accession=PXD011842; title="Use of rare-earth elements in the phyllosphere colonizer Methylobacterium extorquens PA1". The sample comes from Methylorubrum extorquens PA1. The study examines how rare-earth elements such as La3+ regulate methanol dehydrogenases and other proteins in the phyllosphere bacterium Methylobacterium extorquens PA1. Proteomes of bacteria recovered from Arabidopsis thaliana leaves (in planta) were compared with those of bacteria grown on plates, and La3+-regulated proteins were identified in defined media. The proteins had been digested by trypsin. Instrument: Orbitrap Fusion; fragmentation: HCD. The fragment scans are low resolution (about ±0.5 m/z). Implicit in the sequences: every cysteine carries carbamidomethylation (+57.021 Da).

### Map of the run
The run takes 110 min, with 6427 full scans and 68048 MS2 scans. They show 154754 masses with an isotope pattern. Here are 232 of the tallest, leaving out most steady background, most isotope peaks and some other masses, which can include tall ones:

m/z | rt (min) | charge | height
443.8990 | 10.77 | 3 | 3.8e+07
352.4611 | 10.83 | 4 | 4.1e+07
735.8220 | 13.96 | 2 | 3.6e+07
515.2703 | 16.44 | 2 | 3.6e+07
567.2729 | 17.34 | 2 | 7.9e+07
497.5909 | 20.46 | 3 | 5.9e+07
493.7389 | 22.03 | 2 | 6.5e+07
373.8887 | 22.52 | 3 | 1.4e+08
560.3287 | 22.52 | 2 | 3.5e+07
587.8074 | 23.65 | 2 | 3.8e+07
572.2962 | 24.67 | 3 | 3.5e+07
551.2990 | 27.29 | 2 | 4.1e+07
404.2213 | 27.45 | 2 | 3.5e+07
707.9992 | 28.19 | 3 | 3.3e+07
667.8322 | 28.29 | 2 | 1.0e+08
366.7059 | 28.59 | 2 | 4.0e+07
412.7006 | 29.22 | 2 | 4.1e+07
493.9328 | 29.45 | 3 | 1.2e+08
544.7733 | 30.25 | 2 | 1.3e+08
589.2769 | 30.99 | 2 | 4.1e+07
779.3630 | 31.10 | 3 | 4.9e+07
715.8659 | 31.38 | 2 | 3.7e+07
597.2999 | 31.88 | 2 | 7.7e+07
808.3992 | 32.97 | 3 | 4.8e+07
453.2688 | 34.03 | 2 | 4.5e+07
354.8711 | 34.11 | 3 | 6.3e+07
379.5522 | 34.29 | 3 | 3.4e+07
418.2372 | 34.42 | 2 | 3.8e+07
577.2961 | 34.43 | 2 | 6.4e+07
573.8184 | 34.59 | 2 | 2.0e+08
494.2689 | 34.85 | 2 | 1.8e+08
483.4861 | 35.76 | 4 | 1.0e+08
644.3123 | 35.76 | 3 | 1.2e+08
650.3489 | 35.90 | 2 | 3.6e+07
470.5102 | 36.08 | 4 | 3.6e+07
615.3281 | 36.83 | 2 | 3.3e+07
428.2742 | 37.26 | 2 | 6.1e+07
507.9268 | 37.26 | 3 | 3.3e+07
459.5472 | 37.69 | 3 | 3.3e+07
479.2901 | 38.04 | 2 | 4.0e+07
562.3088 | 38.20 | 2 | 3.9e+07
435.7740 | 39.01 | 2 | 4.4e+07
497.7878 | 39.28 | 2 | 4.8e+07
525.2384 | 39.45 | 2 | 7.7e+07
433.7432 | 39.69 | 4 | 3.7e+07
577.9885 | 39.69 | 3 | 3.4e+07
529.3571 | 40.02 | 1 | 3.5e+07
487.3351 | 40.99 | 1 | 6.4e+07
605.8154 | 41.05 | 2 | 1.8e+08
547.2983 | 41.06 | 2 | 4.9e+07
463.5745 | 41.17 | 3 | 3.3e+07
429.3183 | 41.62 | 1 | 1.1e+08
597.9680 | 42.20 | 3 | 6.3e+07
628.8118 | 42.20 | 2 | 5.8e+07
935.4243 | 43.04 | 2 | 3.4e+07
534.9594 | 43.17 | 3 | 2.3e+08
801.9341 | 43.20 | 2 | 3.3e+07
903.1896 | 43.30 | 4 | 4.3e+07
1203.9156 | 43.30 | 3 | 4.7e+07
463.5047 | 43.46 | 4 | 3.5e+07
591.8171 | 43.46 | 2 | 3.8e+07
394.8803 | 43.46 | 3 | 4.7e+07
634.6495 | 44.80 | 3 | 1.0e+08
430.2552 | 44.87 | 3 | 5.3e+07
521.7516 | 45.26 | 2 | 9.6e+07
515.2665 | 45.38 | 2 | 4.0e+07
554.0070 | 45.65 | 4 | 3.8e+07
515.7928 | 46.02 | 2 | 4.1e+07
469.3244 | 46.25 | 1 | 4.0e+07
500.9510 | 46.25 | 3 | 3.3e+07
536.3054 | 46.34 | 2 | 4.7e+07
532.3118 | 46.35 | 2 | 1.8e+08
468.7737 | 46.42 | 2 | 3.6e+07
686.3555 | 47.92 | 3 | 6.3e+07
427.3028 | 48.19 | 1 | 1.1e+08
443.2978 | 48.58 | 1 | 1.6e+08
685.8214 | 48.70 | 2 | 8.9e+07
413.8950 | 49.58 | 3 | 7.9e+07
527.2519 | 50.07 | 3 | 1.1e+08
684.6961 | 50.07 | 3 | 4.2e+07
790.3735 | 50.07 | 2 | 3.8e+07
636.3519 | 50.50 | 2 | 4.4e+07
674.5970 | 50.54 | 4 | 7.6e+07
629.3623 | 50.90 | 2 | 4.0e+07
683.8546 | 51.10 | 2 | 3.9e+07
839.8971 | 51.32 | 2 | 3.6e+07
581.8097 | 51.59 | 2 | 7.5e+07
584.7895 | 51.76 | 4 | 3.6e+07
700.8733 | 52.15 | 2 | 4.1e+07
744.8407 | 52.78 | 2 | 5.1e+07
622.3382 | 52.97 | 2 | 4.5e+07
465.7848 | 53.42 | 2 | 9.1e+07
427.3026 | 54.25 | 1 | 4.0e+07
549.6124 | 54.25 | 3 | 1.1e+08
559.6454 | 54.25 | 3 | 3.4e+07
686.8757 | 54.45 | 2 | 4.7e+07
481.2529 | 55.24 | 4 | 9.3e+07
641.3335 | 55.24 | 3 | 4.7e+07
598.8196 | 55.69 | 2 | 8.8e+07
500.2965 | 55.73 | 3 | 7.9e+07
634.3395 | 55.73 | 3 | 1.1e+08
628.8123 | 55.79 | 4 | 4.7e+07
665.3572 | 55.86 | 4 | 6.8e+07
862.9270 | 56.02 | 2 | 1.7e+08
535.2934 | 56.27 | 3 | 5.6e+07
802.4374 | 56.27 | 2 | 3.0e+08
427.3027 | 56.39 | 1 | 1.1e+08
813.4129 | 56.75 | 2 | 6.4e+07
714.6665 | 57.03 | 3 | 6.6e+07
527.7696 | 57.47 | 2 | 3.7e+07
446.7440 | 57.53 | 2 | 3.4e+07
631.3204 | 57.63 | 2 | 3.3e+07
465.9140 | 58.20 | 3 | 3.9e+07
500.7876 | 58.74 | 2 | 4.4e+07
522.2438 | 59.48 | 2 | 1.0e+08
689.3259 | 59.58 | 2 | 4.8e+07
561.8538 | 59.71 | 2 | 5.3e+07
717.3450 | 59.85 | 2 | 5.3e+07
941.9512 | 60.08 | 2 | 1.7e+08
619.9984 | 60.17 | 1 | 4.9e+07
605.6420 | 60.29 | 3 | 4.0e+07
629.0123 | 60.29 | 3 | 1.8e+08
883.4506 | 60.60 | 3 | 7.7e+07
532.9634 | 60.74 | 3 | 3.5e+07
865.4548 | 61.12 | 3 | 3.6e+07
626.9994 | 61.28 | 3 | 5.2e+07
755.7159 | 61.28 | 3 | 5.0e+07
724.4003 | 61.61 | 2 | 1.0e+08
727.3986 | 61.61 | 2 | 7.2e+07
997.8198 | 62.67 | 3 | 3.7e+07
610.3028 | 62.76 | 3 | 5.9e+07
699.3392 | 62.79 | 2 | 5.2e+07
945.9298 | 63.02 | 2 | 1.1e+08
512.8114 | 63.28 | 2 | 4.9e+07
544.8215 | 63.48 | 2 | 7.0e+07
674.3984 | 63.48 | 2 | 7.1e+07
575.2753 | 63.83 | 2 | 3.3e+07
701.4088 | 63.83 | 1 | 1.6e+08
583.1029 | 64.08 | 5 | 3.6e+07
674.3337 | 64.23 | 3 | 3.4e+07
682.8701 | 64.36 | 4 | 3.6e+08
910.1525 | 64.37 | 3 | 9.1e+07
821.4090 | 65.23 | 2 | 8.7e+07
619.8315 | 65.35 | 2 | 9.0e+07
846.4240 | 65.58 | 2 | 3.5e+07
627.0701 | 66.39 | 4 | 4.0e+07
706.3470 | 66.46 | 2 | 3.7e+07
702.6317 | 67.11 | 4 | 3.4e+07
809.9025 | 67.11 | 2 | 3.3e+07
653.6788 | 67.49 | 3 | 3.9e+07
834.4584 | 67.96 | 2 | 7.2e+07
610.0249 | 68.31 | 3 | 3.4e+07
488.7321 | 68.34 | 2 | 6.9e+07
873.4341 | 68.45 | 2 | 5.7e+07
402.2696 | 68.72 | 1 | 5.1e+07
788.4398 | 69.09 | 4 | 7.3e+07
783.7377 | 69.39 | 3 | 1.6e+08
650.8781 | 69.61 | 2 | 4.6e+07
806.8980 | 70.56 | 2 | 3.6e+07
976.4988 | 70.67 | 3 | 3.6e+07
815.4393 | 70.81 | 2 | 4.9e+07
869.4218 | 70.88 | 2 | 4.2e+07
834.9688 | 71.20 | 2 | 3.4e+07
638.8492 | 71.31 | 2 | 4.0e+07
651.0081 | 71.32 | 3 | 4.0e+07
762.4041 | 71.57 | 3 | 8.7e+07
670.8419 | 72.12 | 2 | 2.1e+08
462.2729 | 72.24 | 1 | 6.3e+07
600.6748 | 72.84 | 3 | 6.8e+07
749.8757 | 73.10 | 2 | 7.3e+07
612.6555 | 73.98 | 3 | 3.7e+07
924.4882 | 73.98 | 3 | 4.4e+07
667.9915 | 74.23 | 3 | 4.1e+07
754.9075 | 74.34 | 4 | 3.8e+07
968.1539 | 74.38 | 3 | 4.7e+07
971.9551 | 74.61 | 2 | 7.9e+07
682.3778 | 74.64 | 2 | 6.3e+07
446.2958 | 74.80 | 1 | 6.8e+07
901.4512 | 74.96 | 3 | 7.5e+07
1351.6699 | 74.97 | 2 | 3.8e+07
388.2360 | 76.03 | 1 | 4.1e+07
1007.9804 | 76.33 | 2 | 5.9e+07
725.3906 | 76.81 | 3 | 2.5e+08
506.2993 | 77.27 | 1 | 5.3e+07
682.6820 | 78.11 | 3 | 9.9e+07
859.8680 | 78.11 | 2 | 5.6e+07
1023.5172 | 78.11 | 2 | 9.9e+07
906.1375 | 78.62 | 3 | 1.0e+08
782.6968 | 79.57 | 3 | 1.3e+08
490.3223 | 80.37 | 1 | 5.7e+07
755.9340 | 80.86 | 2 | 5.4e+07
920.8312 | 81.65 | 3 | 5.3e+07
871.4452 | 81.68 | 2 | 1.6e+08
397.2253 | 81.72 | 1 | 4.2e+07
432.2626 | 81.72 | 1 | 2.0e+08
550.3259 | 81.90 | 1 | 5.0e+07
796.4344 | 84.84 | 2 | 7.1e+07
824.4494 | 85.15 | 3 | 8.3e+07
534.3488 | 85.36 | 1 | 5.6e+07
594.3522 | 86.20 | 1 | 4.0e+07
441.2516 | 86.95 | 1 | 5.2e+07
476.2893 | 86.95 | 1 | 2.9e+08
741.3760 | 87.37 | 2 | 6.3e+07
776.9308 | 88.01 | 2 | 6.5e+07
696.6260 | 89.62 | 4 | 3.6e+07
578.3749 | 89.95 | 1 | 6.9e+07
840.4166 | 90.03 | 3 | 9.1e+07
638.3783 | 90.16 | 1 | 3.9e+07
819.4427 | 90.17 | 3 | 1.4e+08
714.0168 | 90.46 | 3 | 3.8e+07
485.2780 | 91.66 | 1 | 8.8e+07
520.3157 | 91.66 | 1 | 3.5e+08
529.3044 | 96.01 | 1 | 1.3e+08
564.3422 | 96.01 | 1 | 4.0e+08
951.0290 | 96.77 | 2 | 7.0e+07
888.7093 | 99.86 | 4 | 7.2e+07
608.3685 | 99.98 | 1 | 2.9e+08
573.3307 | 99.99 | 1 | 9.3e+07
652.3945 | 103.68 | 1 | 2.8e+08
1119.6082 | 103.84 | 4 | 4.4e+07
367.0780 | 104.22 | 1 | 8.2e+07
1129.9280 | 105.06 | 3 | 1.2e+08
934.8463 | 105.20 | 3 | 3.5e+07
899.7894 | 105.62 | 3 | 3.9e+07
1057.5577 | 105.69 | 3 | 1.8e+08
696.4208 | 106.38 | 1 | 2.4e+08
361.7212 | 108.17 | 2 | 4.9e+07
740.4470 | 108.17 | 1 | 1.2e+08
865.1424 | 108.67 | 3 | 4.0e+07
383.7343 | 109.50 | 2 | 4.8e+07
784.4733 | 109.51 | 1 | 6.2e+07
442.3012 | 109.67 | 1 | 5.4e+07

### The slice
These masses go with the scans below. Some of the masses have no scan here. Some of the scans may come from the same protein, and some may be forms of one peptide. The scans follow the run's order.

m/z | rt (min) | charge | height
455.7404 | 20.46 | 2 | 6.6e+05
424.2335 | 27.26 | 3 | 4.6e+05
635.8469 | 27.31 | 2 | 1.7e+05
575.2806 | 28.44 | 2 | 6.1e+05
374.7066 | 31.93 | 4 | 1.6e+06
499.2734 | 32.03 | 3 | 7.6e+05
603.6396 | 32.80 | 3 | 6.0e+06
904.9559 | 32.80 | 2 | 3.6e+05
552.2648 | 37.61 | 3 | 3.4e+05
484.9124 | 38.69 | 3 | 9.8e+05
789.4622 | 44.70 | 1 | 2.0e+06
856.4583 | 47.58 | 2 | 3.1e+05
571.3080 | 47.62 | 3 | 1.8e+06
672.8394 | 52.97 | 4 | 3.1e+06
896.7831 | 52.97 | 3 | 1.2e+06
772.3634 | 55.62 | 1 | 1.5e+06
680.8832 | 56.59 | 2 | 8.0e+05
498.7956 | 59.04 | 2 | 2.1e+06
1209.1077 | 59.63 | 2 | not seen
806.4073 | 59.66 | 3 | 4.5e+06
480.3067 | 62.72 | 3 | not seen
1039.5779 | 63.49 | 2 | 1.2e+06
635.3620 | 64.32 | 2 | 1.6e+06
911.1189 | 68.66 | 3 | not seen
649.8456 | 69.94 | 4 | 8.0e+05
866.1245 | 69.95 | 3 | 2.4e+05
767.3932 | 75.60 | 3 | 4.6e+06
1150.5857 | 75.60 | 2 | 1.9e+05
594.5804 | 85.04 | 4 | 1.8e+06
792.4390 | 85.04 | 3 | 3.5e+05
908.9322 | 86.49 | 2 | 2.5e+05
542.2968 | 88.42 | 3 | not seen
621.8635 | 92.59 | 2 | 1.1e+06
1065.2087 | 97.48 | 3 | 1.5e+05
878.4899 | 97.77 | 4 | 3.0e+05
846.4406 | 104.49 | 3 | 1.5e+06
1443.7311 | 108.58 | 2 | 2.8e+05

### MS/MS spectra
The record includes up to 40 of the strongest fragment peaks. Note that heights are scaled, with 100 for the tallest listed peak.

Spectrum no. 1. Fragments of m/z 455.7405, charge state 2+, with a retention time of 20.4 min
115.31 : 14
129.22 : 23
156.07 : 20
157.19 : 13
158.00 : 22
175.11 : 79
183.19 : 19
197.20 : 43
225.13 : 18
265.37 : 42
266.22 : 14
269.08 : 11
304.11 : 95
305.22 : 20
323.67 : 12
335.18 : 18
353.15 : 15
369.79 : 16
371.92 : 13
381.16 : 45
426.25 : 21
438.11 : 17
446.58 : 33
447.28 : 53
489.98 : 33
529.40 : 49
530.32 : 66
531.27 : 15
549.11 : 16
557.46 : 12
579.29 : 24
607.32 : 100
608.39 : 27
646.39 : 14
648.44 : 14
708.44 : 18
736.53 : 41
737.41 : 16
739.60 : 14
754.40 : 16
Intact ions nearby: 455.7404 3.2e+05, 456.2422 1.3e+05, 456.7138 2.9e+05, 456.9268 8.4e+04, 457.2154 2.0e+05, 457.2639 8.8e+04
First choice: [Gln->pyro-Glu]-QLRPEER
Match confidence: fairly confident, 90%
Runners-up: nothing close
Source protein: Aminotransferase class I/II-fold pyridoxal phosphate-dependent enzyme (KEC54_17430, A0AAX3W9V1, Methylorubrum extorquens)
Fragment ions: y1 (175.11); y2 (304.11); y4 (530.32); b2 (225.13); b3 (381.16); b5 (607.32); b6 (736.53); y1-17 (158.00); a2 (197.20); a3 (353.15); parent-18^2 (446.58); y4+i (531.27); b5+i (608.39); b6+i (737.41)

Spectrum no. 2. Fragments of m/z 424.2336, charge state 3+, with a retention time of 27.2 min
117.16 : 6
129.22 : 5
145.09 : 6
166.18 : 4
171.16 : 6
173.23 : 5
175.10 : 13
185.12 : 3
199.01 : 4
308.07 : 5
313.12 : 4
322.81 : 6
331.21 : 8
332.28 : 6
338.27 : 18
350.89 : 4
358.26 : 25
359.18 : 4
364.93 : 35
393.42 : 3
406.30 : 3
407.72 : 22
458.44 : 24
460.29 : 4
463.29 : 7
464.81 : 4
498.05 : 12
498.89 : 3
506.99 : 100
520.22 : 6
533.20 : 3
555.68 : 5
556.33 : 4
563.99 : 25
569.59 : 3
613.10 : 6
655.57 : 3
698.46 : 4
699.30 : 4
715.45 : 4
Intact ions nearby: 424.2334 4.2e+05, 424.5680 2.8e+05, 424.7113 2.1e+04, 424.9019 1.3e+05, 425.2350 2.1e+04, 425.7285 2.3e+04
First choice: GSNPTVAALERR
Match confidence: confident, 99%
Runners-up: nothing close
Source protein: Aminotransferase class I/II-fold pyridoxal phosphate-dependent enzyme (KEC54_17430, A0AAX3W9V1, Methylorubrum extorquens)
Fragment ions: y1 (175.10); y2 (331.21); y3 (460.29); y6 (715.45); y6^2 (358.26); y7^2 (407.72); y8^2 (458.44); y9^2 (506.99); y10^2 (563.99); b2 (145.09); b9^2 (406.30); y9-18^2 (498.05); a2 (117.16); y9^3 or b4-18 (338.27)

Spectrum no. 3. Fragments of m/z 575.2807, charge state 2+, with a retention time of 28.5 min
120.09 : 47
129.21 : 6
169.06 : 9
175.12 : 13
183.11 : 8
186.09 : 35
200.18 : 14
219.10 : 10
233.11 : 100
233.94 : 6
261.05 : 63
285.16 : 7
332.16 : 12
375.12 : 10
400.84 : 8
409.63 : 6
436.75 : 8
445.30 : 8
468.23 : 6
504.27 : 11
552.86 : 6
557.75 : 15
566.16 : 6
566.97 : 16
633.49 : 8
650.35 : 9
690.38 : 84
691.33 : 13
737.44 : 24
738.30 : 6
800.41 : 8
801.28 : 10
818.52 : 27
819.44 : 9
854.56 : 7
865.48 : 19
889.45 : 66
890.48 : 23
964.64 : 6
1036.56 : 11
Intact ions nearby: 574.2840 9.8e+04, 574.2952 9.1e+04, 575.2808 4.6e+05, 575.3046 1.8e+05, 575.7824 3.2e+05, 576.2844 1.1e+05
First choice: LFAQGEEAER
Match confidence: confident, 99%
Runners-up: nothing close
Source protein: Histidinol-phosphatase (Mchl_5019, B7KTZ3, Methylorubrum extorquens)
Fragment ions: y1 (175.12); y3 (375.12); y4 (504.27); y5 (633.49); y6 (690.38); y7 (818.52); y7^2 (409.63); y8 (889.45); y8^2 (445.30); y9 (1036.56); b2 (261.05); b3 (332.16); y7-18 (800.41); y7-17 (801.28); y7-18^2 (400.84); a2 (233.11); parent-18^2 (566.16); Imm-F (120.09); y6+i (691.33); y7+i (819.44); y8+i (890.48)

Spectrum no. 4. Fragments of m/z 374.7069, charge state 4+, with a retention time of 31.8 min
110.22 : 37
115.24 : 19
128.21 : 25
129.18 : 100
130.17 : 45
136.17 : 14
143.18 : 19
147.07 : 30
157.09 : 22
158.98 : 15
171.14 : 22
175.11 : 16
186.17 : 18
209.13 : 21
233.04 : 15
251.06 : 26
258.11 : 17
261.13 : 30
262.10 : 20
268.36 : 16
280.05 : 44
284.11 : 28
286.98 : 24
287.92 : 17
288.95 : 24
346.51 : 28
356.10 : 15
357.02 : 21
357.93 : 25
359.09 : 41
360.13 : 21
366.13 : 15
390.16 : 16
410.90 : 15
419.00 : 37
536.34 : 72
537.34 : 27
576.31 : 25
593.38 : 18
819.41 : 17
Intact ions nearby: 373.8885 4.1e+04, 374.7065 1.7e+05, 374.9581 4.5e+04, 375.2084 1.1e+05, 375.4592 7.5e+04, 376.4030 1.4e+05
First choice: VAAHLGKPWPYEK
Match confidence: fairly confident, 90%
Runners-up: nothing close
Source protein: Uncharacterized protein (TK0001_4873, A0A2N9AVZ1, Methylorubrum extorquens)
Fragment ions: y1 (147.07); y4 (536.34); y6 (819.41); y10^3 (419.00); b2 (171.14); y1-18 (129.18); y2-18 (258.11); a2 (143.18); Imm-H (110.22); Imm-Y (136.17); Imm-W (158.98); y4+i (537.34)

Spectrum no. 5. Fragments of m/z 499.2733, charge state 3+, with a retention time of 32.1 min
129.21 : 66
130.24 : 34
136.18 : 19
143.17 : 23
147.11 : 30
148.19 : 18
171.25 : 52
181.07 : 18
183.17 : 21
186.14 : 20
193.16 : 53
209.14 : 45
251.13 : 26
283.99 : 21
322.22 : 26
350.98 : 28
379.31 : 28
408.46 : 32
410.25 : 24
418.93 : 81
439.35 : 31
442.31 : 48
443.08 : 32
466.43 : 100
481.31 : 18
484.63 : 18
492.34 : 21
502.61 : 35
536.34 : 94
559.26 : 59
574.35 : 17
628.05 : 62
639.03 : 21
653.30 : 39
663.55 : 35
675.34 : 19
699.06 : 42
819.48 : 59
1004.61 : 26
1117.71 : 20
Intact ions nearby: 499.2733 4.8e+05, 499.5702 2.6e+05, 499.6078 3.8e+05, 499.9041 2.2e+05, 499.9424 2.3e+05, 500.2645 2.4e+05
The same neutral mass as scan 4, in a different charge state and at about the same time. The peaks in common include that scan's b2, y1, y4, y6 and y10^3.
First choice: VAAHLGKPWPYEK
Match confidence: confident, 99%
Runners-up: nothing close
Source protein: Uncharacterized protein (TK0001_4873, A0A2N9AVZ1, Methylorubrum extorquens)
Fragment ions: y1 (147.11); y3 (439.35); y4 (536.34); y6 (819.48); y6^2 (410.25); y8 (1004.61); y8^2 (502.61); y9 (1117.71); y9^2 (559.26); y10^2 (628.05); y10^3 (418.93); y11^2 (663.55); y12^2 (699.06); y12^3 (466.43); b2 (171.25); b4 (379.31); b5 (492.34); b12^2 (675.34); y1-18 (129.21); a2 (143.17); Imm-Y (136.18)

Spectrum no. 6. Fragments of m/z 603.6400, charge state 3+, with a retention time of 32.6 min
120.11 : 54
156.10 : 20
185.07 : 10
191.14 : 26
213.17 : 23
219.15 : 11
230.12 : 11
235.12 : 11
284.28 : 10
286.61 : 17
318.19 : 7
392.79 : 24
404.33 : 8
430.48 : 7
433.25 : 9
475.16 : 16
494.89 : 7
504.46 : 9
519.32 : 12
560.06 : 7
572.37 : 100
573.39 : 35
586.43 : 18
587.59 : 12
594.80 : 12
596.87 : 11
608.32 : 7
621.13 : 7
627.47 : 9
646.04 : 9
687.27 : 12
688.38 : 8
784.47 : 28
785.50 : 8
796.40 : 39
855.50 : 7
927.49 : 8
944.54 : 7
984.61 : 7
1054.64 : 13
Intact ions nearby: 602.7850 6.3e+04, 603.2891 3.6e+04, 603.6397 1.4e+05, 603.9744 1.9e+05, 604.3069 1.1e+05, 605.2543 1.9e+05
First choice: FATQAVHAGAAPDPATGAR
Match confidence: confident, 99%
Runners-up: nothing close
Source protein: Aminotransferase class I/II-fold pyridoxal phosphate-dependent enzyme (KEC54_17430, A0AAX3W9V1, Methylorubrum extorquens)
Fragment ions: y4 (404.33); y5 (475.16); y6 (572.37); y6^2 (286.61); y7 (687.27); y8 (784.47); y8^2 (392.79); y9 (855.50); y12 (1054.64); y14^2 (646.04); y17^2 (796.40); b2 (219.15); b5 (519.32); b9-18^2 (433.25); b11-18^2 (504.46); a2 (191.14); Imm-F (120.11); y6+i (573.39); y8+i (785.50)

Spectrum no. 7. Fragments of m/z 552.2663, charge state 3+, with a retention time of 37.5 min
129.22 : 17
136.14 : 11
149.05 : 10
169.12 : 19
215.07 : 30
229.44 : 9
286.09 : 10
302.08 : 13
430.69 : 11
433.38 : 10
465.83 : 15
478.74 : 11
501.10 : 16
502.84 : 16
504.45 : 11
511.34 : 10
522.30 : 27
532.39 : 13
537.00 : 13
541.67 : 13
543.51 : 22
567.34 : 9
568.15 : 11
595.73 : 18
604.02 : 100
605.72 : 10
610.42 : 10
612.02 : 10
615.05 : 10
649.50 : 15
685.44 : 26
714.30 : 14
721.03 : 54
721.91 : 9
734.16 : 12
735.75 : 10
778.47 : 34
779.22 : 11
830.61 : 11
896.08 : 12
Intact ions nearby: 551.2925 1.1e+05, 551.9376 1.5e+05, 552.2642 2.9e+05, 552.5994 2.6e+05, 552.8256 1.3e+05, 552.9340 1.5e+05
First choice: VDAYYSPADDRNLR
Match confidence: confident, 99%
Runners-up: nothing close
Source protein: dTDP-4-dehydrorhamnose 3,5-epimerase (rfbC, A0AAX3WLI8, Methylorubrum extorquens)
Fragment ions: y7^2 (430.69); y8^2 (478.74); y9^2 (522.30); y10^2 (604.02); y11^2 (685.44); y12^2 (721.03); y13^2 (778.47); b2 (215.07); b3 (286.09); Imm-Y (136.14)

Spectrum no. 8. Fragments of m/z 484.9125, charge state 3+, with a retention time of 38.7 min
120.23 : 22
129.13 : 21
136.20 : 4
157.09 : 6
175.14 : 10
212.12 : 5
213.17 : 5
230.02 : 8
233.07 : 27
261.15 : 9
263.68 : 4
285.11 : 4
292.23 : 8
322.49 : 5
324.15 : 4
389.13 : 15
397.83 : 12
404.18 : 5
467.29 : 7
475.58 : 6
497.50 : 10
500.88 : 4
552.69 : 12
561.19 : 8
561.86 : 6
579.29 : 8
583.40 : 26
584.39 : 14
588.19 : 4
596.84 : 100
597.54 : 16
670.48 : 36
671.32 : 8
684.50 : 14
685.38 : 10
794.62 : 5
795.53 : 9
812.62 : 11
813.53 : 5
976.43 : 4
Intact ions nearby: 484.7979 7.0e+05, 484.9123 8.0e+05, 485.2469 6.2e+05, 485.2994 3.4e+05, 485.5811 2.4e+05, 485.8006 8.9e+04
Against scan 3, the neutral mass is about 303.17 Da heavier. Recurring here: that scan's b2 and y1. Shifted by that mass, divided by the ion's charge: scan 3's y7^2 to 561.19 (y9^2 here), y8^2 to 596.84 (y10^2 here).
First choice: LFAQGEEAERFR
Match confidence: confident, 99%
Runners-up: nothing close
Source protein: Histidinol-phosphatase (Mchl_5019, B7KTZ3, Methylorubrum extorquens)
Fragment ions: y1 (175.14); y6^2 (404.18); y8^2 (497.50); y9^2 (561.19); y10^2 (596.84); y11^2 (670.48); b2 (261.15); y1-18 (157.09); y8-17 (976.43); a2 (233.07); Imm-F (120.23)

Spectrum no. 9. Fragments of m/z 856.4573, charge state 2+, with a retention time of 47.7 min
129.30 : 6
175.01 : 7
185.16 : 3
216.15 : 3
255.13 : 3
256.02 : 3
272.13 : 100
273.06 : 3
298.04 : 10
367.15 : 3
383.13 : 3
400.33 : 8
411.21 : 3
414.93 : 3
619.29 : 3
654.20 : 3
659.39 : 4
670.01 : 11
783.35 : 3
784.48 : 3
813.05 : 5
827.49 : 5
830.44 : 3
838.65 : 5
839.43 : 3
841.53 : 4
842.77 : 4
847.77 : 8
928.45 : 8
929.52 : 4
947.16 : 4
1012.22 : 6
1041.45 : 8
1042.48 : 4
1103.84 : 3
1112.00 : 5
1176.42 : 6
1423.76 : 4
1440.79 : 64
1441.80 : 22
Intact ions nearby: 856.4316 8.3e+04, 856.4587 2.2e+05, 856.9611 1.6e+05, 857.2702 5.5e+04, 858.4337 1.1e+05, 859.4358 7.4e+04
First choice: RNEALGNAILATTDPR
Match confidence: fairly confident, 90%
Runners-up: nothing close
Source protein: Histidinol-phosphatase (Mchl_5019, B7KTZ3, Methylorubrum extorquens)
Fragment ions: y1 (175.01); y2 (272.13); b3 (400.33); b14 (1440.79); y2-17 (255.13); b3-17 (383.13); a1 (129.30); parent-18^2 (847.77)

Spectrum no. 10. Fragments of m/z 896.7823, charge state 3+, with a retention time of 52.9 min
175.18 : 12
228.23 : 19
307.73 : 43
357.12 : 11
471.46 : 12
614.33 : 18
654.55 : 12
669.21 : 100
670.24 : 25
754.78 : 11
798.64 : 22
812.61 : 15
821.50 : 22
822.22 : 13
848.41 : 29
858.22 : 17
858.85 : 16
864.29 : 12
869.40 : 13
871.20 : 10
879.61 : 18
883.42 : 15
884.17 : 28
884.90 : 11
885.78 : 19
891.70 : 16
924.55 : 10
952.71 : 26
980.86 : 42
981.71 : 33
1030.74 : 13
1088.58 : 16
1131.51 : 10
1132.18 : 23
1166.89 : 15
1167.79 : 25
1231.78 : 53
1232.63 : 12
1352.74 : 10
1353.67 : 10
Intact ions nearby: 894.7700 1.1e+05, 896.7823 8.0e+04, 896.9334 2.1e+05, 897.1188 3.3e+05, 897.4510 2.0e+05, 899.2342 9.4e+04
First choice: VQEASDVGHAVSGDPAQVVLDAPRDR
Match confidence: fairly confident, 90%
Runners-up: nothing close
Source protein: Uncharacterized protein (TK0001_4873, A0A2N9AVZ1, Methylorubrum extorquens)
Fragment ions: y1 (175.18); y5 (614.33); y5^2 (307.73); y8^2 (471.46); y12^2 (669.21); y15^2 (798.64); y16^2 (848.41); y17^2 (883.42); y22^2 (1131.51); y23^2 (1166.89); b2 (228.23); b3 (357.12); b14 (1352.74); y14^2 or y22^3 (754.78); y19^2 or b20^2 (980.86); b14+i (1353.67)

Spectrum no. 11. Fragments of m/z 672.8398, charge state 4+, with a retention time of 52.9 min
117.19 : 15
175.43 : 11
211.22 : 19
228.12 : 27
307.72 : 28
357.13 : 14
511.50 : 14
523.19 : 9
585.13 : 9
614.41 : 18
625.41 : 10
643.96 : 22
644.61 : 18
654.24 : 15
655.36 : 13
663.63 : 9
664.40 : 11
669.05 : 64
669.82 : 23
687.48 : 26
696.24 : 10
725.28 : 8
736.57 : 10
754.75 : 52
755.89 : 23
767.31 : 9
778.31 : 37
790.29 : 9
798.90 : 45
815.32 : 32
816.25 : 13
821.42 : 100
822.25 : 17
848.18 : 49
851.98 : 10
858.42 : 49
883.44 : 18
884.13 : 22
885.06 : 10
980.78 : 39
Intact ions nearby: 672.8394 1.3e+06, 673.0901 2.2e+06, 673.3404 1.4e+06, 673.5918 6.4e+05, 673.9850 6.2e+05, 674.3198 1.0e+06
The same neutral mass as scan 10, in a different charge state and at about the same time. Shared peaks include scan 10's b2, b3, y5, y5^2, y15^2, y16^2 and y17^2.
First choice: VQEASDVGHAVSGDPAQVVLDAPRDR
Match confidence: confident, 99%
Runners-up: nothing close
Source protein: Uncharacterized protein (TK0001_4873, A0A2N9AVZ1, Methylorubrum extorquens)
Fragment ions: y5 (614.41); y5^2 (307.72); y10^2 (585.13); y15^2 (798.90); y16^2 (848.18); y17^2 (883.44); y19^3 (654.24); y23^3 (778.31); y24^3 (821.42); b2 (228.12); b3 (357.13); b15^2 (725.28); y14^2 or y22^3 (754.75); y19^2 or b20^2 (980.78)

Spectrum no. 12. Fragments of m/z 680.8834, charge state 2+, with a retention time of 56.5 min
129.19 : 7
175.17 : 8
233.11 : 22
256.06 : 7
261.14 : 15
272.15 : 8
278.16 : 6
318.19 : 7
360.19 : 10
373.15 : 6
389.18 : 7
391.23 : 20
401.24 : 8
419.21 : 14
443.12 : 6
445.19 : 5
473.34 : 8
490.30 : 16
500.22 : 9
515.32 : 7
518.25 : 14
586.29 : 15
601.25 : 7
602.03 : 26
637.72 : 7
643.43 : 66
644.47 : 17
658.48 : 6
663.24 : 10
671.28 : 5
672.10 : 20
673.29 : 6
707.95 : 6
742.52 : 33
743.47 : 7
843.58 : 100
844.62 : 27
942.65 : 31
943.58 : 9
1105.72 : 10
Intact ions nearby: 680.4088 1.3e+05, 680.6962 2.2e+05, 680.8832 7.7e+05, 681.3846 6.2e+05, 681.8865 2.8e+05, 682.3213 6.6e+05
First choice: TGPYVTVGAQVLR
Match confidence: confident, 99%
Runners-up: nothing close
Source protein: Branched-chain amino acid ABC transporter substrate-binding protein (BK022_13670, A0A1S1P8I7, Methylorubrum extorquens)
Fragment ions: y1 (175.17); y4 (515.32); y5 (586.29); y6 (643.43); y7 (742.52); y8 (843.58); y9 (942.65); y10 (1105.72); y11^2 (602.03); b3 (256.06); b4 (419.21); b5 (518.25); b4-18 (401.24); b5-18 (500.22); b6-18 (601.25); a4 (391.23); a5 (490.30); parent-18^2 (672.10); y6+i (644.47); y7+i (743.47); y8+i (844.62); y9+i (943.58)

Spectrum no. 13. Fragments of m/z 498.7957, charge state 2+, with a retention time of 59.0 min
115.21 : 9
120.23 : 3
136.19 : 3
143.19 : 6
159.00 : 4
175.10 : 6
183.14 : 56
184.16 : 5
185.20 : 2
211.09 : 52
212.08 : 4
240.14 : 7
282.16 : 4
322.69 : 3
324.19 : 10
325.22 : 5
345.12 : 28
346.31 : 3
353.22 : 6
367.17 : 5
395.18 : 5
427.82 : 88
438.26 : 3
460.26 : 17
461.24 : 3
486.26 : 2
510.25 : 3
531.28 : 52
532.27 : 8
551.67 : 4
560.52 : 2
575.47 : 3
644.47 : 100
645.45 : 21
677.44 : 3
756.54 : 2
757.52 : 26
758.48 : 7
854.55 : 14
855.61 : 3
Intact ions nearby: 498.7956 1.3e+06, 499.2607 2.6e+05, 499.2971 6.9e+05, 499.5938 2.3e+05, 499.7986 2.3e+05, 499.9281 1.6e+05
First choice: AAPLLADLGR
Match confidence: confident, 99%
Runners-up: nothing close
Source protein: dTDP-4-dehydrorhamnose 3,5-epimerase (rfbC, A0AAX3WLI8, Methylorubrum extorquens)
Fragment ions: y1 (175.10); y3 (345.12); y4 (460.26); y5 (531.28); y6 (644.47); y6^2 (322.69); y7 (757.52); y8 (854.55); y8^2 (427.82); b2 (143.19); b3 (240.14); b4 (353.22); a2 (115.21); y4+i (461.24); y5+i (532.27); y6+i (645.45); y7+i (758.48); y8+i (855.61)

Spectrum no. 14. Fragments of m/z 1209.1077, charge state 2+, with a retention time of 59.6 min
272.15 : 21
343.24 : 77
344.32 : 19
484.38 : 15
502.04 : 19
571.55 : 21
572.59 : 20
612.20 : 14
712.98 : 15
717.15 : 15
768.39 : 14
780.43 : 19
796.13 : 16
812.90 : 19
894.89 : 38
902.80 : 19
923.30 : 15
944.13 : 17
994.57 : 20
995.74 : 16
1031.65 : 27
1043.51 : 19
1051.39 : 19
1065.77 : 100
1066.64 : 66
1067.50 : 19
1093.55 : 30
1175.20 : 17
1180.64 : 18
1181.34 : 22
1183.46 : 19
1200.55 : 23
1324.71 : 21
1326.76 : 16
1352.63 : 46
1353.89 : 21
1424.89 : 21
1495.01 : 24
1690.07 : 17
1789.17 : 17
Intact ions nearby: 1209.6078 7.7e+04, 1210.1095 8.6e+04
First choice: VQEASDVGHAVSGDPAQVVLDAPR
Match confidence: fairly confident, 90%
Runners-up: nothing close
Source protein: Uncharacterized protein (TK0001_4873, A0A2N9AVZ1, Methylorubrum extorquens)
Fragment ions: y2 (272.15); y3 (343.24); y5 (571.55); y10 (1065.77); y13 (1324.71); y15 (1495.01); y18^2 (894.89); b9 (923.30); b10 (994.57); b11 (1093.55); b14 (1352.63); b6-18 (612.20); b8-18 (768.39); y11 or b12 (1180.64); y10+i (1066.64)

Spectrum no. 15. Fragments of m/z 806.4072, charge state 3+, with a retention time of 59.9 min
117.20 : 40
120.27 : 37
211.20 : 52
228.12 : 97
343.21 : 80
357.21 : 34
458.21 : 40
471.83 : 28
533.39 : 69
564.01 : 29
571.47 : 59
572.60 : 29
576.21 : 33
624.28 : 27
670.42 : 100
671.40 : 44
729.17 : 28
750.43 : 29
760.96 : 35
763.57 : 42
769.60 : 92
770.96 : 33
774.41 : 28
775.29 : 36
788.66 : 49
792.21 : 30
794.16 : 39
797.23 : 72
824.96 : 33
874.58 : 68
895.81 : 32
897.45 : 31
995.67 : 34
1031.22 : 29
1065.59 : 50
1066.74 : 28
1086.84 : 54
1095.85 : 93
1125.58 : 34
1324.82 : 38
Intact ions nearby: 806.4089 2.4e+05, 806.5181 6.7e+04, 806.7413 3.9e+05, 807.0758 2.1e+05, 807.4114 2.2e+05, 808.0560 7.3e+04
The same neutral mass as scan 14, in a different charge state and at about the same time. Shared peaks include scan 14's y3, y5, y10 and y13.
First choice: VQEASDVGHAVSGDPAQVVLDAPR
Match confidence: confident, 99%
Runners-up: nothing close
Source protein: Uncharacterized protein (TK0001_4873, A0A2N9AVZ1, Methylorubrum extorquens)
Fragment ions: y3 (343.21); y4 (458.21); y5 (571.47); y6 (670.42); y7 (769.60); y8 (897.45); y10 (1065.59); y10^2 (533.39); y13 (1324.82); y17^3 (564.01); y20^2 (995.67); y21^2 (1031.22); y22^2 (1095.85); b2 (228.12); b3 (357.21); b7 (729.17); b16^2 (760.96); b17^2 (824.96); b18^2 (874.58); y5+i (572.60); y6+i (671.40); y10+i (1066.74)

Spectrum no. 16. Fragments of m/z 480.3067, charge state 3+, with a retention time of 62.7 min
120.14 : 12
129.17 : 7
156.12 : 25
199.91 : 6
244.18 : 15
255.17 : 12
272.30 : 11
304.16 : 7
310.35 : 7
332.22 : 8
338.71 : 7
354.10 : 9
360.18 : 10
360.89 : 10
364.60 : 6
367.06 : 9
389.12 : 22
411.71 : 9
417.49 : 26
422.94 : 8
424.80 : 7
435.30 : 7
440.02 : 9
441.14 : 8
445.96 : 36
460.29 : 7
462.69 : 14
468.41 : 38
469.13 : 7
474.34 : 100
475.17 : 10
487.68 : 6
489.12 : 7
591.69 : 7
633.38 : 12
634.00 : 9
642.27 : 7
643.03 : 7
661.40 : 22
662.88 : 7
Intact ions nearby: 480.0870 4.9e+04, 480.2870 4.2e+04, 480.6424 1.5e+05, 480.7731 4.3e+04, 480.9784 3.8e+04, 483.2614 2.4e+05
First choice: none found

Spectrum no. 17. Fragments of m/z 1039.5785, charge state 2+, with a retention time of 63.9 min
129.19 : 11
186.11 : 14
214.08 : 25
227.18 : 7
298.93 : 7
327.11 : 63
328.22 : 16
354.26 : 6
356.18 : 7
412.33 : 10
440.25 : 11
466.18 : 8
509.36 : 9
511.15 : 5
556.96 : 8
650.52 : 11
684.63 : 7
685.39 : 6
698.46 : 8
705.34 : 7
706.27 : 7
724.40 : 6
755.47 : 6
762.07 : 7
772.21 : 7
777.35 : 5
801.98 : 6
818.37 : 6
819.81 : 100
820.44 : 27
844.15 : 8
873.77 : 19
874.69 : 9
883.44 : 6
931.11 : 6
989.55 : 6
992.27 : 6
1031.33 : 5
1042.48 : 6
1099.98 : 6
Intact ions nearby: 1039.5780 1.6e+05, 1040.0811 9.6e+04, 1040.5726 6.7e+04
First choice: none found

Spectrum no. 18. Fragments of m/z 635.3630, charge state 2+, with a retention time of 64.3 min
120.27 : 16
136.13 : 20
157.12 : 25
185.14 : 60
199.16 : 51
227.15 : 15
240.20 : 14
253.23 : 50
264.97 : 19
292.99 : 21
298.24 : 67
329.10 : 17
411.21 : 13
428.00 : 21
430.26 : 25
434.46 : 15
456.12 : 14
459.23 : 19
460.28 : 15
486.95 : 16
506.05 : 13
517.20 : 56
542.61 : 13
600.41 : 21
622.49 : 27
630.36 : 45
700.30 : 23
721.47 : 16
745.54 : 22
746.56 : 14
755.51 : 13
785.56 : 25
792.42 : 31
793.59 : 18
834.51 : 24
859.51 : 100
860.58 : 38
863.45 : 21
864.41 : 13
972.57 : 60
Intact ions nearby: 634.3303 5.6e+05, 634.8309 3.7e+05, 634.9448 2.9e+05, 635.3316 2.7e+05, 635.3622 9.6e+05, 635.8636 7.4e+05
First choice: IAILNDLSPASR
Match confidence: confident, 99%
Runners-up: nothing close
Source protein: Branched-chain amino acid ABC transporter substrate-binding protein (BK022_13670, A0A1S1P8I7, Methylorubrum extorquens)
Fragment ions: y4 (430.26); y5 (517.20); y6 (630.36); y7 (745.54); y8 (859.51); y9 (972.57); y9^2 (486.95); b2 (185.14); b3 (298.24); b4 (411.21); a2 or y1-18 (157.12); y8+i (860.58)

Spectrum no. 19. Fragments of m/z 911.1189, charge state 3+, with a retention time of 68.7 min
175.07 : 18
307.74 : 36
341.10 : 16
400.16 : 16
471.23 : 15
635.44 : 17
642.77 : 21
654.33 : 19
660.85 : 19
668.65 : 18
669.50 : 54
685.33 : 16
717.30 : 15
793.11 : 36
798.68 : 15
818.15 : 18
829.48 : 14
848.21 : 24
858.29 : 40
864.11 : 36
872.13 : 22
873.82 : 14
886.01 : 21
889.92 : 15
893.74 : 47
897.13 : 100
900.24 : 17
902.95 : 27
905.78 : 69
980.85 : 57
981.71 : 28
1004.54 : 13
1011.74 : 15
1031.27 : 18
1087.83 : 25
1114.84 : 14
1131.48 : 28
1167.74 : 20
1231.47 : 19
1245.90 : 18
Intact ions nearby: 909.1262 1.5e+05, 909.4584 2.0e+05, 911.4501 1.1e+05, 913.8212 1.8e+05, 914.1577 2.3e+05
First choice: [Carbamyl]-VQEASDVGHAVSGDPAQVVLDAPRDR
Match confidence: tentative, 40%
Runners-up: none of these - tentative, 60%
Source protein: Uncharacterized protein (TK0001_4873, A0A2N9AVZ1, Methylorubrum extorquens), if the peptide is right
Fragment ions: y1 (175.07); y5^2 (307.74); y15^2 (798.68); y16^2 (848.21); y19^2 (980.85); y19^3 (654.33); y21^2 (1087.83); y22^2 (1131.48); y24^2 (1231.47); y25^3 (864.11); b3 (400.16); b4 (471.23); b8 (829.48)

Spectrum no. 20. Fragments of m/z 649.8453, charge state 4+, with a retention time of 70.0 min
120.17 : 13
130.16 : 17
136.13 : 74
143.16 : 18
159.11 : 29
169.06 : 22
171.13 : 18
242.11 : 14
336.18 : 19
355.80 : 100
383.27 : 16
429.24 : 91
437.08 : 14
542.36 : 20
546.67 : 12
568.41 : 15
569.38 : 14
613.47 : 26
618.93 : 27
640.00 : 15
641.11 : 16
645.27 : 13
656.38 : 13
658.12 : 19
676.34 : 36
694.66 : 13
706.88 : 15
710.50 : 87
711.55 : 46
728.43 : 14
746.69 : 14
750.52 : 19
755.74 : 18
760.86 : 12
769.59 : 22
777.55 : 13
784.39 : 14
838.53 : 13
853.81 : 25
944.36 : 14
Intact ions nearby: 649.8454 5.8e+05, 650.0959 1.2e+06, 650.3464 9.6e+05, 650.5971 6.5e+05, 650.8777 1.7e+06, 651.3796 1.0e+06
First choice: AVAAYLKDHPAVDWVSYPALPGQK
Match confidence: confident, 99%
Runners-up: nothing close
Source protein: Aminotransferase class I/II-fold pyridoxal phosphate-dependent enzyme (KEC54_17430, A0AAX3W9V1, Methylorubrum extorquens)
Fragment ions: y4 (429.24); y5 (542.36); y6 (613.47); y7 (710.50); y7^2 (355.80); b2 (171.13); b3 (242.11); b12^2 (618.93); b13^2 (676.34); b14^2 (769.59); b17^2 (944.36); y1-17 (130.16); a2 (143.16); Imm-Y (136.13); Imm-W (159.11); y7+i (711.55)

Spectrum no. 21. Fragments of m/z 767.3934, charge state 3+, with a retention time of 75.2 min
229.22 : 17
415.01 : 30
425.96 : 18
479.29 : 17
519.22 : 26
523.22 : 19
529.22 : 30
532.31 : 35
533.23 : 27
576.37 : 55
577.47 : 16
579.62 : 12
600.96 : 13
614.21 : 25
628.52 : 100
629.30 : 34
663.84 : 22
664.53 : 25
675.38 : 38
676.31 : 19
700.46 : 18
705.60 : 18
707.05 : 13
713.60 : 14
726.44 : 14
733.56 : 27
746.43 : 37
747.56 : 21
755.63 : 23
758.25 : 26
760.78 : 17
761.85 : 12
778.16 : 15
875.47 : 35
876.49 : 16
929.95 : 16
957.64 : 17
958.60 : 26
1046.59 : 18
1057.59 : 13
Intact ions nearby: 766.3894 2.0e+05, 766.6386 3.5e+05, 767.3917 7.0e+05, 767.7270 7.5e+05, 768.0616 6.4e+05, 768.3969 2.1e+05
First choice: RFEVPAEQVQAAVEAVGSDAAR
Match confidence: confident, 99%
Runners-up: nothing close
Source protein: Uncharacterized protein (TK0001_4873, A0A2N9AVZ1, Methylorubrum extorquens)
Fragment ions: y5 (519.22); y6 (576.37); y7 (675.38); y8 (746.43); y9 (875.47); y11^2 (523.22); b4 (532.31); b6 (700.46); b8^2 (479.29); b9^2 (529.22); b11^2 (628.52); b13^2 (713.60); b14^2 (778.16); y2-17 (229.22); y6+i (577.47); y7+i (676.31); y8+i (747.56); y9+i (876.49)

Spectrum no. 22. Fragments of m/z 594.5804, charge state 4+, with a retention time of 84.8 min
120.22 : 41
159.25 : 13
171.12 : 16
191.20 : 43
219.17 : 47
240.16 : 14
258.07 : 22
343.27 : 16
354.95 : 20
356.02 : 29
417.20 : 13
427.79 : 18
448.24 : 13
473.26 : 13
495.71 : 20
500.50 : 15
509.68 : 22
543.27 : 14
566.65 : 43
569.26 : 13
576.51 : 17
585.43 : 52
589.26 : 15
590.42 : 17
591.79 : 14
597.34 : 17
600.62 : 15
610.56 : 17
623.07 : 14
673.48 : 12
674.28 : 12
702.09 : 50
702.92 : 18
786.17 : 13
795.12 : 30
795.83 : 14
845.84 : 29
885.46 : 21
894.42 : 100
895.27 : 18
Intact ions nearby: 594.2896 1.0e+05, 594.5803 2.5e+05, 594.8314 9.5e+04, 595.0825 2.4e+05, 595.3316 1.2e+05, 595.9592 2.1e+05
First choice: AFISGLPTWGTLIGLTHHGAAVR
Match confidence: confident, 99%
Runners-up: nothing close
Source protein: Histidinol-phosphatase (Mchl_5019, B7KTZ3, Methylorubrum extorquens)
Fragment ions: y5 (473.26); y6 (610.56); y13^2 (673.48); y14^2 (702.09); y15^2 (795.12); y16^2 (845.84); y17^2 (894.42); b2 (219.17); b6 (589.26); a2 (191.20); a5 (448.24); y11^2 or b11^2 (566.65); y12^2 or b12^2 (623.07); Imm-F (120.22); Imm-W (159.25)

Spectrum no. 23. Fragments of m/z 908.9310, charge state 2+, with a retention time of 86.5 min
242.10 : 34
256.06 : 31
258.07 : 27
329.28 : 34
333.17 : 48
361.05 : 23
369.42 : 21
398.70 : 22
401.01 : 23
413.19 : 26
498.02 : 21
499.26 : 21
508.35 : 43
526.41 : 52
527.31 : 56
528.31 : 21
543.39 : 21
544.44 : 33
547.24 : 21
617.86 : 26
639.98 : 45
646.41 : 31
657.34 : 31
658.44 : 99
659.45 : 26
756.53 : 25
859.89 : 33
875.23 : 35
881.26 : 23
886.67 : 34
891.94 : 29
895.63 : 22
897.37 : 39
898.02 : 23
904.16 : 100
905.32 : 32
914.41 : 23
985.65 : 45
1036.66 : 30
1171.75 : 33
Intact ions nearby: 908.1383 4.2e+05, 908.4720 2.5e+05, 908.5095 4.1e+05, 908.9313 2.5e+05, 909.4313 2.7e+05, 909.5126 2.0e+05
First choice: ADAECVWVLDPIDGTR
Match confidence: fairly confident, 90%
Runners-up: nothing close
Source protein: Histidinol-phosphatase (Mchl_5019, B7KTZ3, Methylorubrum extorquens)
Fragment ions: y3 (333.17); y6 (658.44); y8 (886.67); y9 (985.65); y10 (1171.75); b3 (258.07); b5 (547.24); b6 (646.41); y5-18 (543.39); y7-17 (756.53); b4-18 (369.42); y6+i (659.45)

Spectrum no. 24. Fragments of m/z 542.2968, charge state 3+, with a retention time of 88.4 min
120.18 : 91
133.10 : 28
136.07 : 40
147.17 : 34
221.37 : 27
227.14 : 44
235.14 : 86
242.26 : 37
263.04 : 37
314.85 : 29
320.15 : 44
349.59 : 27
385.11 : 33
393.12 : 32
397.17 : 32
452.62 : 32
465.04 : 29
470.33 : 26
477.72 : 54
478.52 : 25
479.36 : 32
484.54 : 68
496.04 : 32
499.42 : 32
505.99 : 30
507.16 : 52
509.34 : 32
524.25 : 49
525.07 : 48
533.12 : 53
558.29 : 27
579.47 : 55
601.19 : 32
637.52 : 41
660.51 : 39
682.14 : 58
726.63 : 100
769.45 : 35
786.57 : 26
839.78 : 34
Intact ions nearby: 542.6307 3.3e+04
First choice: YVPQGPGSIFTFALK
Match confidence: fairly confident, 90%
Runners-up: nothing close
Source protein: Aminotransferase class I/II-fold pyridoxal phosphate-dependent enzyme (KEC54_17430, A0AAX3W9V1, Methylorubrum extorquens)
Fragment ions: y1 (147.17); y5 (579.47); y6 (726.63); y7 (839.78); y13^2 (682.14); b8 (786.57); b10^2 (524.25); y2-18 (242.26); b4-18 (470.33); a2 (235.14); Imm-F (120.18); Imm-Y (136.07)

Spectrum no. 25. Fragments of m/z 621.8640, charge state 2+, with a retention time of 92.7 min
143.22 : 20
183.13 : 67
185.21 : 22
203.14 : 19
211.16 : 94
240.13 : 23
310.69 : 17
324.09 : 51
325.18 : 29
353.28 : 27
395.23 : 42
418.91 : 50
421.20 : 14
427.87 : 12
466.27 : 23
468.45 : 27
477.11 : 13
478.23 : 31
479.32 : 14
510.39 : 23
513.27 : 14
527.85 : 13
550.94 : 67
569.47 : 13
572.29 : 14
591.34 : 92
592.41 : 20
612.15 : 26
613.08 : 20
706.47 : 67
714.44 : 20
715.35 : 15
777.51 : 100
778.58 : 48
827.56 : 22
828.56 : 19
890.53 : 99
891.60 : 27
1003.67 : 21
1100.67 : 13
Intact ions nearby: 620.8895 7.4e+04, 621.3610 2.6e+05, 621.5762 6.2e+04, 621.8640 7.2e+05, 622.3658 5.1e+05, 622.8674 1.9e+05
Against scan 13, this peptide measures about 246.14 Da heavier. Recurring here: scan 13's b2, b3 and b4. Moved by the same mass: scan 13's y1 to 421.20 (y3 here), y3 to 591.34 (y5 here), y4 to 706.47 (y6 here), y5 to 777.51 (y7 here), y6 to 890.53 (y8 here).
First choice: AAPLLADLGRVF
Match confidence: confident, 99%
Runners-up: nothing close
Source protein: dTDP-4-dehydrorhamnose 3,5-epimerase (rfbC, A0AAX3WLI8, Methylorubrum extorquens)
Fragment ions: y3 (421.20); y4 (478.23); y5 (591.34); y6 (706.47); y7 (777.51); y8 (890.53); y9 (1003.67); y10 (1100.67); y10^2 (550.94); b2 (143.22); b3 (240.13); b4 (353.28); b5 (466.27); y5+i (592.41); y7+i (778.58); y8+i (891.60)

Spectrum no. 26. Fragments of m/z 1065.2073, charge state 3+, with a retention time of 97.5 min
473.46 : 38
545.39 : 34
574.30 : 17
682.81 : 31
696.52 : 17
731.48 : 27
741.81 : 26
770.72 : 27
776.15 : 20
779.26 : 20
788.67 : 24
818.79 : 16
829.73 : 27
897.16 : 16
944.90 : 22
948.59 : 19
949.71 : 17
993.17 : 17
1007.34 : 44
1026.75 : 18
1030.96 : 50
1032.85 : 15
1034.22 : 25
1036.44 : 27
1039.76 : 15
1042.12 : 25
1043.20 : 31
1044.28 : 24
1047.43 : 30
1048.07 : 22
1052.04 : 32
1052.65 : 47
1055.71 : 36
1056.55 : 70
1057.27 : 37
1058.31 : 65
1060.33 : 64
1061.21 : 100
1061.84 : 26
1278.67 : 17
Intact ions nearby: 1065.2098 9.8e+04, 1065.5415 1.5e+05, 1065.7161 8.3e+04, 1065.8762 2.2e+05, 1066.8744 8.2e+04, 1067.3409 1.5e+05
First choice: LEGRYDLTPQFAADLTPEAFEAAITPQTK
Match confidence: fairly confident, 90%
Runners-up: nothing close
Source protein: Aminotransferase class I/II-fold pyridoxal phosphate-dependent enzyme (KEC54_17430, A0AAX3W9V1, Methylorubrum extorquens)
Fragment ions: y4 (473.46); y5 (574.30); b8 (948.59); b12^2 (696.52); b17^2 (944.90)

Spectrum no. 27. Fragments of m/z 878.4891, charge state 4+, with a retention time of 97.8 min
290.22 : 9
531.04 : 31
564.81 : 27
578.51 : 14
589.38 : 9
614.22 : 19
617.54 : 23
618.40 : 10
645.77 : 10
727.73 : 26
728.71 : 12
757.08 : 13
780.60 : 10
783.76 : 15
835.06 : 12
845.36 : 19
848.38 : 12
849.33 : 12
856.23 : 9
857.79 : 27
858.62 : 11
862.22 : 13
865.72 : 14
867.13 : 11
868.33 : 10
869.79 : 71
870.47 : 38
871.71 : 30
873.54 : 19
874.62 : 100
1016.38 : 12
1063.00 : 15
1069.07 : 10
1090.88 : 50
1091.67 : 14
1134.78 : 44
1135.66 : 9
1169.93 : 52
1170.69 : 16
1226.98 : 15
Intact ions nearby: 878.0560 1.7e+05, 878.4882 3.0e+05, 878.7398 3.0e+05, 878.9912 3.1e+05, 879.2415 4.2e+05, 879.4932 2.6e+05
First choice: HGLPLVIDNTLASPALIRPIEYGADIIVHSTSK
Match confidence: tentative, 60%
Runners-up: none of these - tentative, 40%
Source protein: Aminotransferase class I/II-fold pyridoxal phosphate-dependent enzyme (KEC54_17430, A0AAX3W9V1, Methylorubrum extorquens), if the peptide is right
Fragment ions: y12^2 (645.77); y20^2 (1090.88); y20^3 (727.73); y22^2 (1169.93); b6 (617.54); b8 (845.36); b10^2 (531.04); b3-18 (290.22); a6 (589.38); b6+i (618.40)

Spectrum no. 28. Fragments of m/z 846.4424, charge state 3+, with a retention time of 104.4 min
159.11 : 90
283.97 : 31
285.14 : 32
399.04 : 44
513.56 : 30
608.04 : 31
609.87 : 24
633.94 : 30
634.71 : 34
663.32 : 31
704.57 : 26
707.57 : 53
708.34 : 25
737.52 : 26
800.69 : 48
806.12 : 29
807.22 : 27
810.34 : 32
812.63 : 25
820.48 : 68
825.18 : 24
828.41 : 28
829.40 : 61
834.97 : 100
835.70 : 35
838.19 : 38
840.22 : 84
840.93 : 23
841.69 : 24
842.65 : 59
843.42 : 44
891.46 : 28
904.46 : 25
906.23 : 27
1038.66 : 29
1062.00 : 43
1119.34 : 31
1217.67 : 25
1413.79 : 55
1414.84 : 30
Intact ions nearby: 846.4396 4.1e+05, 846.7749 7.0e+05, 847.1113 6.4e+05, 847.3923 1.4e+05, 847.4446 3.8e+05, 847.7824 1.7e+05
First choice: WNDPAIGIAWPVAEADAILSGKDK
Match confidence: fairly confident, 90%
Runners-up: nothing close
Source protein: dTDP-4-dehydrorhamnose 3,5-epimerase (rfbC, A0AAX3WLI8, Methylorubrum extorquens)
Fragment ions: y12 (1217.67); y14 (1413.79); y14^2 (707.57); y15^2 (800.69); y16^2 (835.70); y21^2 (1062.00); y22^2 (1119.34); b7-17 (737.52); Imm-W (159.11); y14+i (1414.84)

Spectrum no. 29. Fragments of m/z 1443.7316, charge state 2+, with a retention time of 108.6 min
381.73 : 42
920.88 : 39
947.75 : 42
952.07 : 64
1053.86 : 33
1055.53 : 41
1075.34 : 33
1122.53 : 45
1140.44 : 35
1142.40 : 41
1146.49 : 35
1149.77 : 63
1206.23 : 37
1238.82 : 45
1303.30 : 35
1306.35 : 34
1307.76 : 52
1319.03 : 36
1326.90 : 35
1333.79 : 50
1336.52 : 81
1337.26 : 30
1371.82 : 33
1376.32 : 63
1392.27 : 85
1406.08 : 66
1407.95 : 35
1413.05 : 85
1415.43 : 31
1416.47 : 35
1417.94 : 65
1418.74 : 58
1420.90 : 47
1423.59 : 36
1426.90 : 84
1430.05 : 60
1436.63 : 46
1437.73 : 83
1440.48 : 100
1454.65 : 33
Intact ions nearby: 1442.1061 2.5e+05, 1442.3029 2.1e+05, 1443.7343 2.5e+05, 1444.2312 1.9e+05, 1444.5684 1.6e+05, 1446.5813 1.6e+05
First choice: none found

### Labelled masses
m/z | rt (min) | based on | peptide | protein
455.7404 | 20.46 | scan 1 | [Gln->pyro-Glu]-QLRPEER | Aminotransferase class I/II-fold pyridoxal phosphate-dependent enzyme (A0AAX3W9V1)
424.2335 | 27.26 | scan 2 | GSNPTVAALERR | Aminotransferase class I/II-fold pyridoxal phosphate-dependent enzyme (A0AAX3W9V1)
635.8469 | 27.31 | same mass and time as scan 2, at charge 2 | GSNPTVAALERR | Aminotransferase class I/II-fold pyridoxal phosphate-dependent enzyme (A0AAX3W9V1)
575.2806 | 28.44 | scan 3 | LFAQGEEAER | Histidinol-phosphatase (B7KTZ3)
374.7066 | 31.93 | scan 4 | VAAHLGKPWPYEK | Uncharacterized protein (A0A2N9AVZ1)
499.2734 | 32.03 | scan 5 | VAAHLGKPWPYEK | Uncharacterized protein (A0A2N9AVZ1)
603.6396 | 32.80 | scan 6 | FATQAVHAGAAPDPATGAR | Aminotransferase class I/II-fold pyridoxal phosphate-dependent enzyme (A0AAX3W9V1)
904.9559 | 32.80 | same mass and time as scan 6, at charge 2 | FATQAVHAGAAPDPATGAR | Aminotransferase class I/II-fold pyridoxal phosphate-dependent enzyme (A0AAX3W9V1)
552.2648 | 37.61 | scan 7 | VDAYYSPADDRNLR | rfbC
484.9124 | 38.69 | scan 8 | LFAQGEEAERFR | Histidinol-phosphatase (B7KTZ3)
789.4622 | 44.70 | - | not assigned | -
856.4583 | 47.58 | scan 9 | RNEALGNAILATTDPR | Histidinol-phosphatase (B7KTZ3)
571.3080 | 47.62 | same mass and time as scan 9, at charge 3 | RNEALGNAILATTDPR | Histidinol-phosphatase (B7KTZ3)
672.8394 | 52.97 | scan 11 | VQEASDVGHAVSGDPAQVVLDAPRDR | Uncharacterized protein (A0A2N9AVZ1)
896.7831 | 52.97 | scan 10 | VQEASDVGHAVSGDPAQVVLDAPRDR | Uncharacterized protein (A0A2N9AVZ1)
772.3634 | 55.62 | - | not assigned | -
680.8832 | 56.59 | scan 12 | TGPYVTVGAQVLR | Branched-chain amino acid ABC transporter substrate-binding protein (A0A1S1P8I7)
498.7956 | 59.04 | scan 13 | AAPLLADLGR | rfbC
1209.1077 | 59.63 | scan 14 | VQEASDVGHAVSGDPAQVVLDAPR | Uncharacterized protein (A0A2N9AVZ1)
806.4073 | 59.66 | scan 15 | VQEASDVGHAVSGDPAQVVLDAPR | Uncharacterized protein (A0A2N9AVZ1)
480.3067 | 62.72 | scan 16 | not assigned | -
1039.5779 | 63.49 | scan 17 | not assigned | -
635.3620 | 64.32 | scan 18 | IAILNDLSPASR | Branched-chain amino acid ABC transporter substrate-binding protein (A0A1S1P8I7)
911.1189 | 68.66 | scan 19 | [Carbamyl]-VQEASDVGHAVSGDPAQVVLDAPRDR (only a guess) | Uncharacterized protein (A0A2N9AVZ1), if the peptide is right
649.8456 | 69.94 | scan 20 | AVAAYLKDHPAVDWVSYPALPGQK | Aminotransferase class I/II-fold pyridoxal phosphate-dependent enzyme (A0AAX3W9V1)
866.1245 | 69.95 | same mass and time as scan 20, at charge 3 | AVAAYLKDHPAVDWVSYPALPGQK | Aminotransferase class I/II-fold pyridoxal phosphate-dependent enzyme (A0AAX3W9V1)
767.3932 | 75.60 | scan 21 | RFEVPAEQVQAAVEAVGSDAAR | Uncharacterized protein (A0A2N9AVZ1)
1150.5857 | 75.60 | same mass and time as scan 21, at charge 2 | RFEVPAEQVQAAVEAVGSDAAR | Uncharacterized protein (A0A2N9AVZ1)
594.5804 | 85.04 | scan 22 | AFISGLPTWGTLIGLTHHGAAVR | Histidinol-phosphatase (B7KTZ3)
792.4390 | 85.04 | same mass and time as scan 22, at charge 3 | AFISGLPTWGTLIGLTHHGAAVR | Histidinol-phosphatase (B7KTZ3)
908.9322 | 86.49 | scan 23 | ADAECVWVLDPIDGTR | Histidinol-phosphatase (B7KTZ3)
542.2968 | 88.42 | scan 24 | YVPQGPGSIFTFALK | Aminotransferase class I/II-fold pyridoxal phosphate-dependent enzyme (A0AAX3W9V1)
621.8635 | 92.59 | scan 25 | AAPLLADLGRVF | rfbC
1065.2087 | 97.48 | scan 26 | LEGRYDLTPQFAADLTPEAFEAAITPQTK | Aminotransferase class I/II-fold pyridoxal phosphate-dependent enzyme (A0AAX3W9V1)
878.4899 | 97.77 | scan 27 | HGLPLVIDNTLASPALIRPIEYGADIIVHSTSK (uncertain) | Aminotransferase class I/II-fold pyridoxal phosphate-dependent enzyme (A0AAX3W9V1), if the peptide is right
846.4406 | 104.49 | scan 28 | WNDPAIGIAWPVAEADAILSGKDK | rfbC
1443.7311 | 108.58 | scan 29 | not assigned | -

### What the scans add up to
- Scans 1, 2, 6, 20, 24 and 26: 6 peptides of Aminotransferase class I/II-fold pyridoxal phosphate-dependent enzyme (KEC54_17430, A0AAX3W9V1, Methylorubrum extorquens). These scans cover residues 10-28, 62-73, 124-152, 307-330, 338-352 and 391-397 of its 435 residues. Scan 27 may belong here too.
- Scans 3, 8, 9, 22 and 23: 5 peptides of Histidinol-phosphatase (Mchl_5019, B7KTZ3, Methylorubrum extorquens). These scans cover residues 79-117 and 151-178 of its 263 residues.
- Scans 4, 5, 10, 11, 14, 15 and 21: 4 peptides of Uncharacterized protein (TK0001_4873, A0A2N9AVZ1, Methylorubrum extorquens). These scans cover residues 2-27 and 33-67 of its 71 residues. Scan 19 may belong here too.
- Scans 7, 13, 25 and 28: 4 peptides of dTDP-4-dehydrorhamnose 3,5-epimerase (rfbC, A0AAX3WLI8, Methylorubrum extorquens). These scans cover residues 134-183 of its 183 residues.
- Scans 12 and 18: 2 peptides of Branched-chain amino acid ABC transporter substrate-binding protein (BK022_13670, A0A1S1P8I7, Methylorubrum extorquens). These scans cover residues 40-52 and 169-180 of its 374 residues.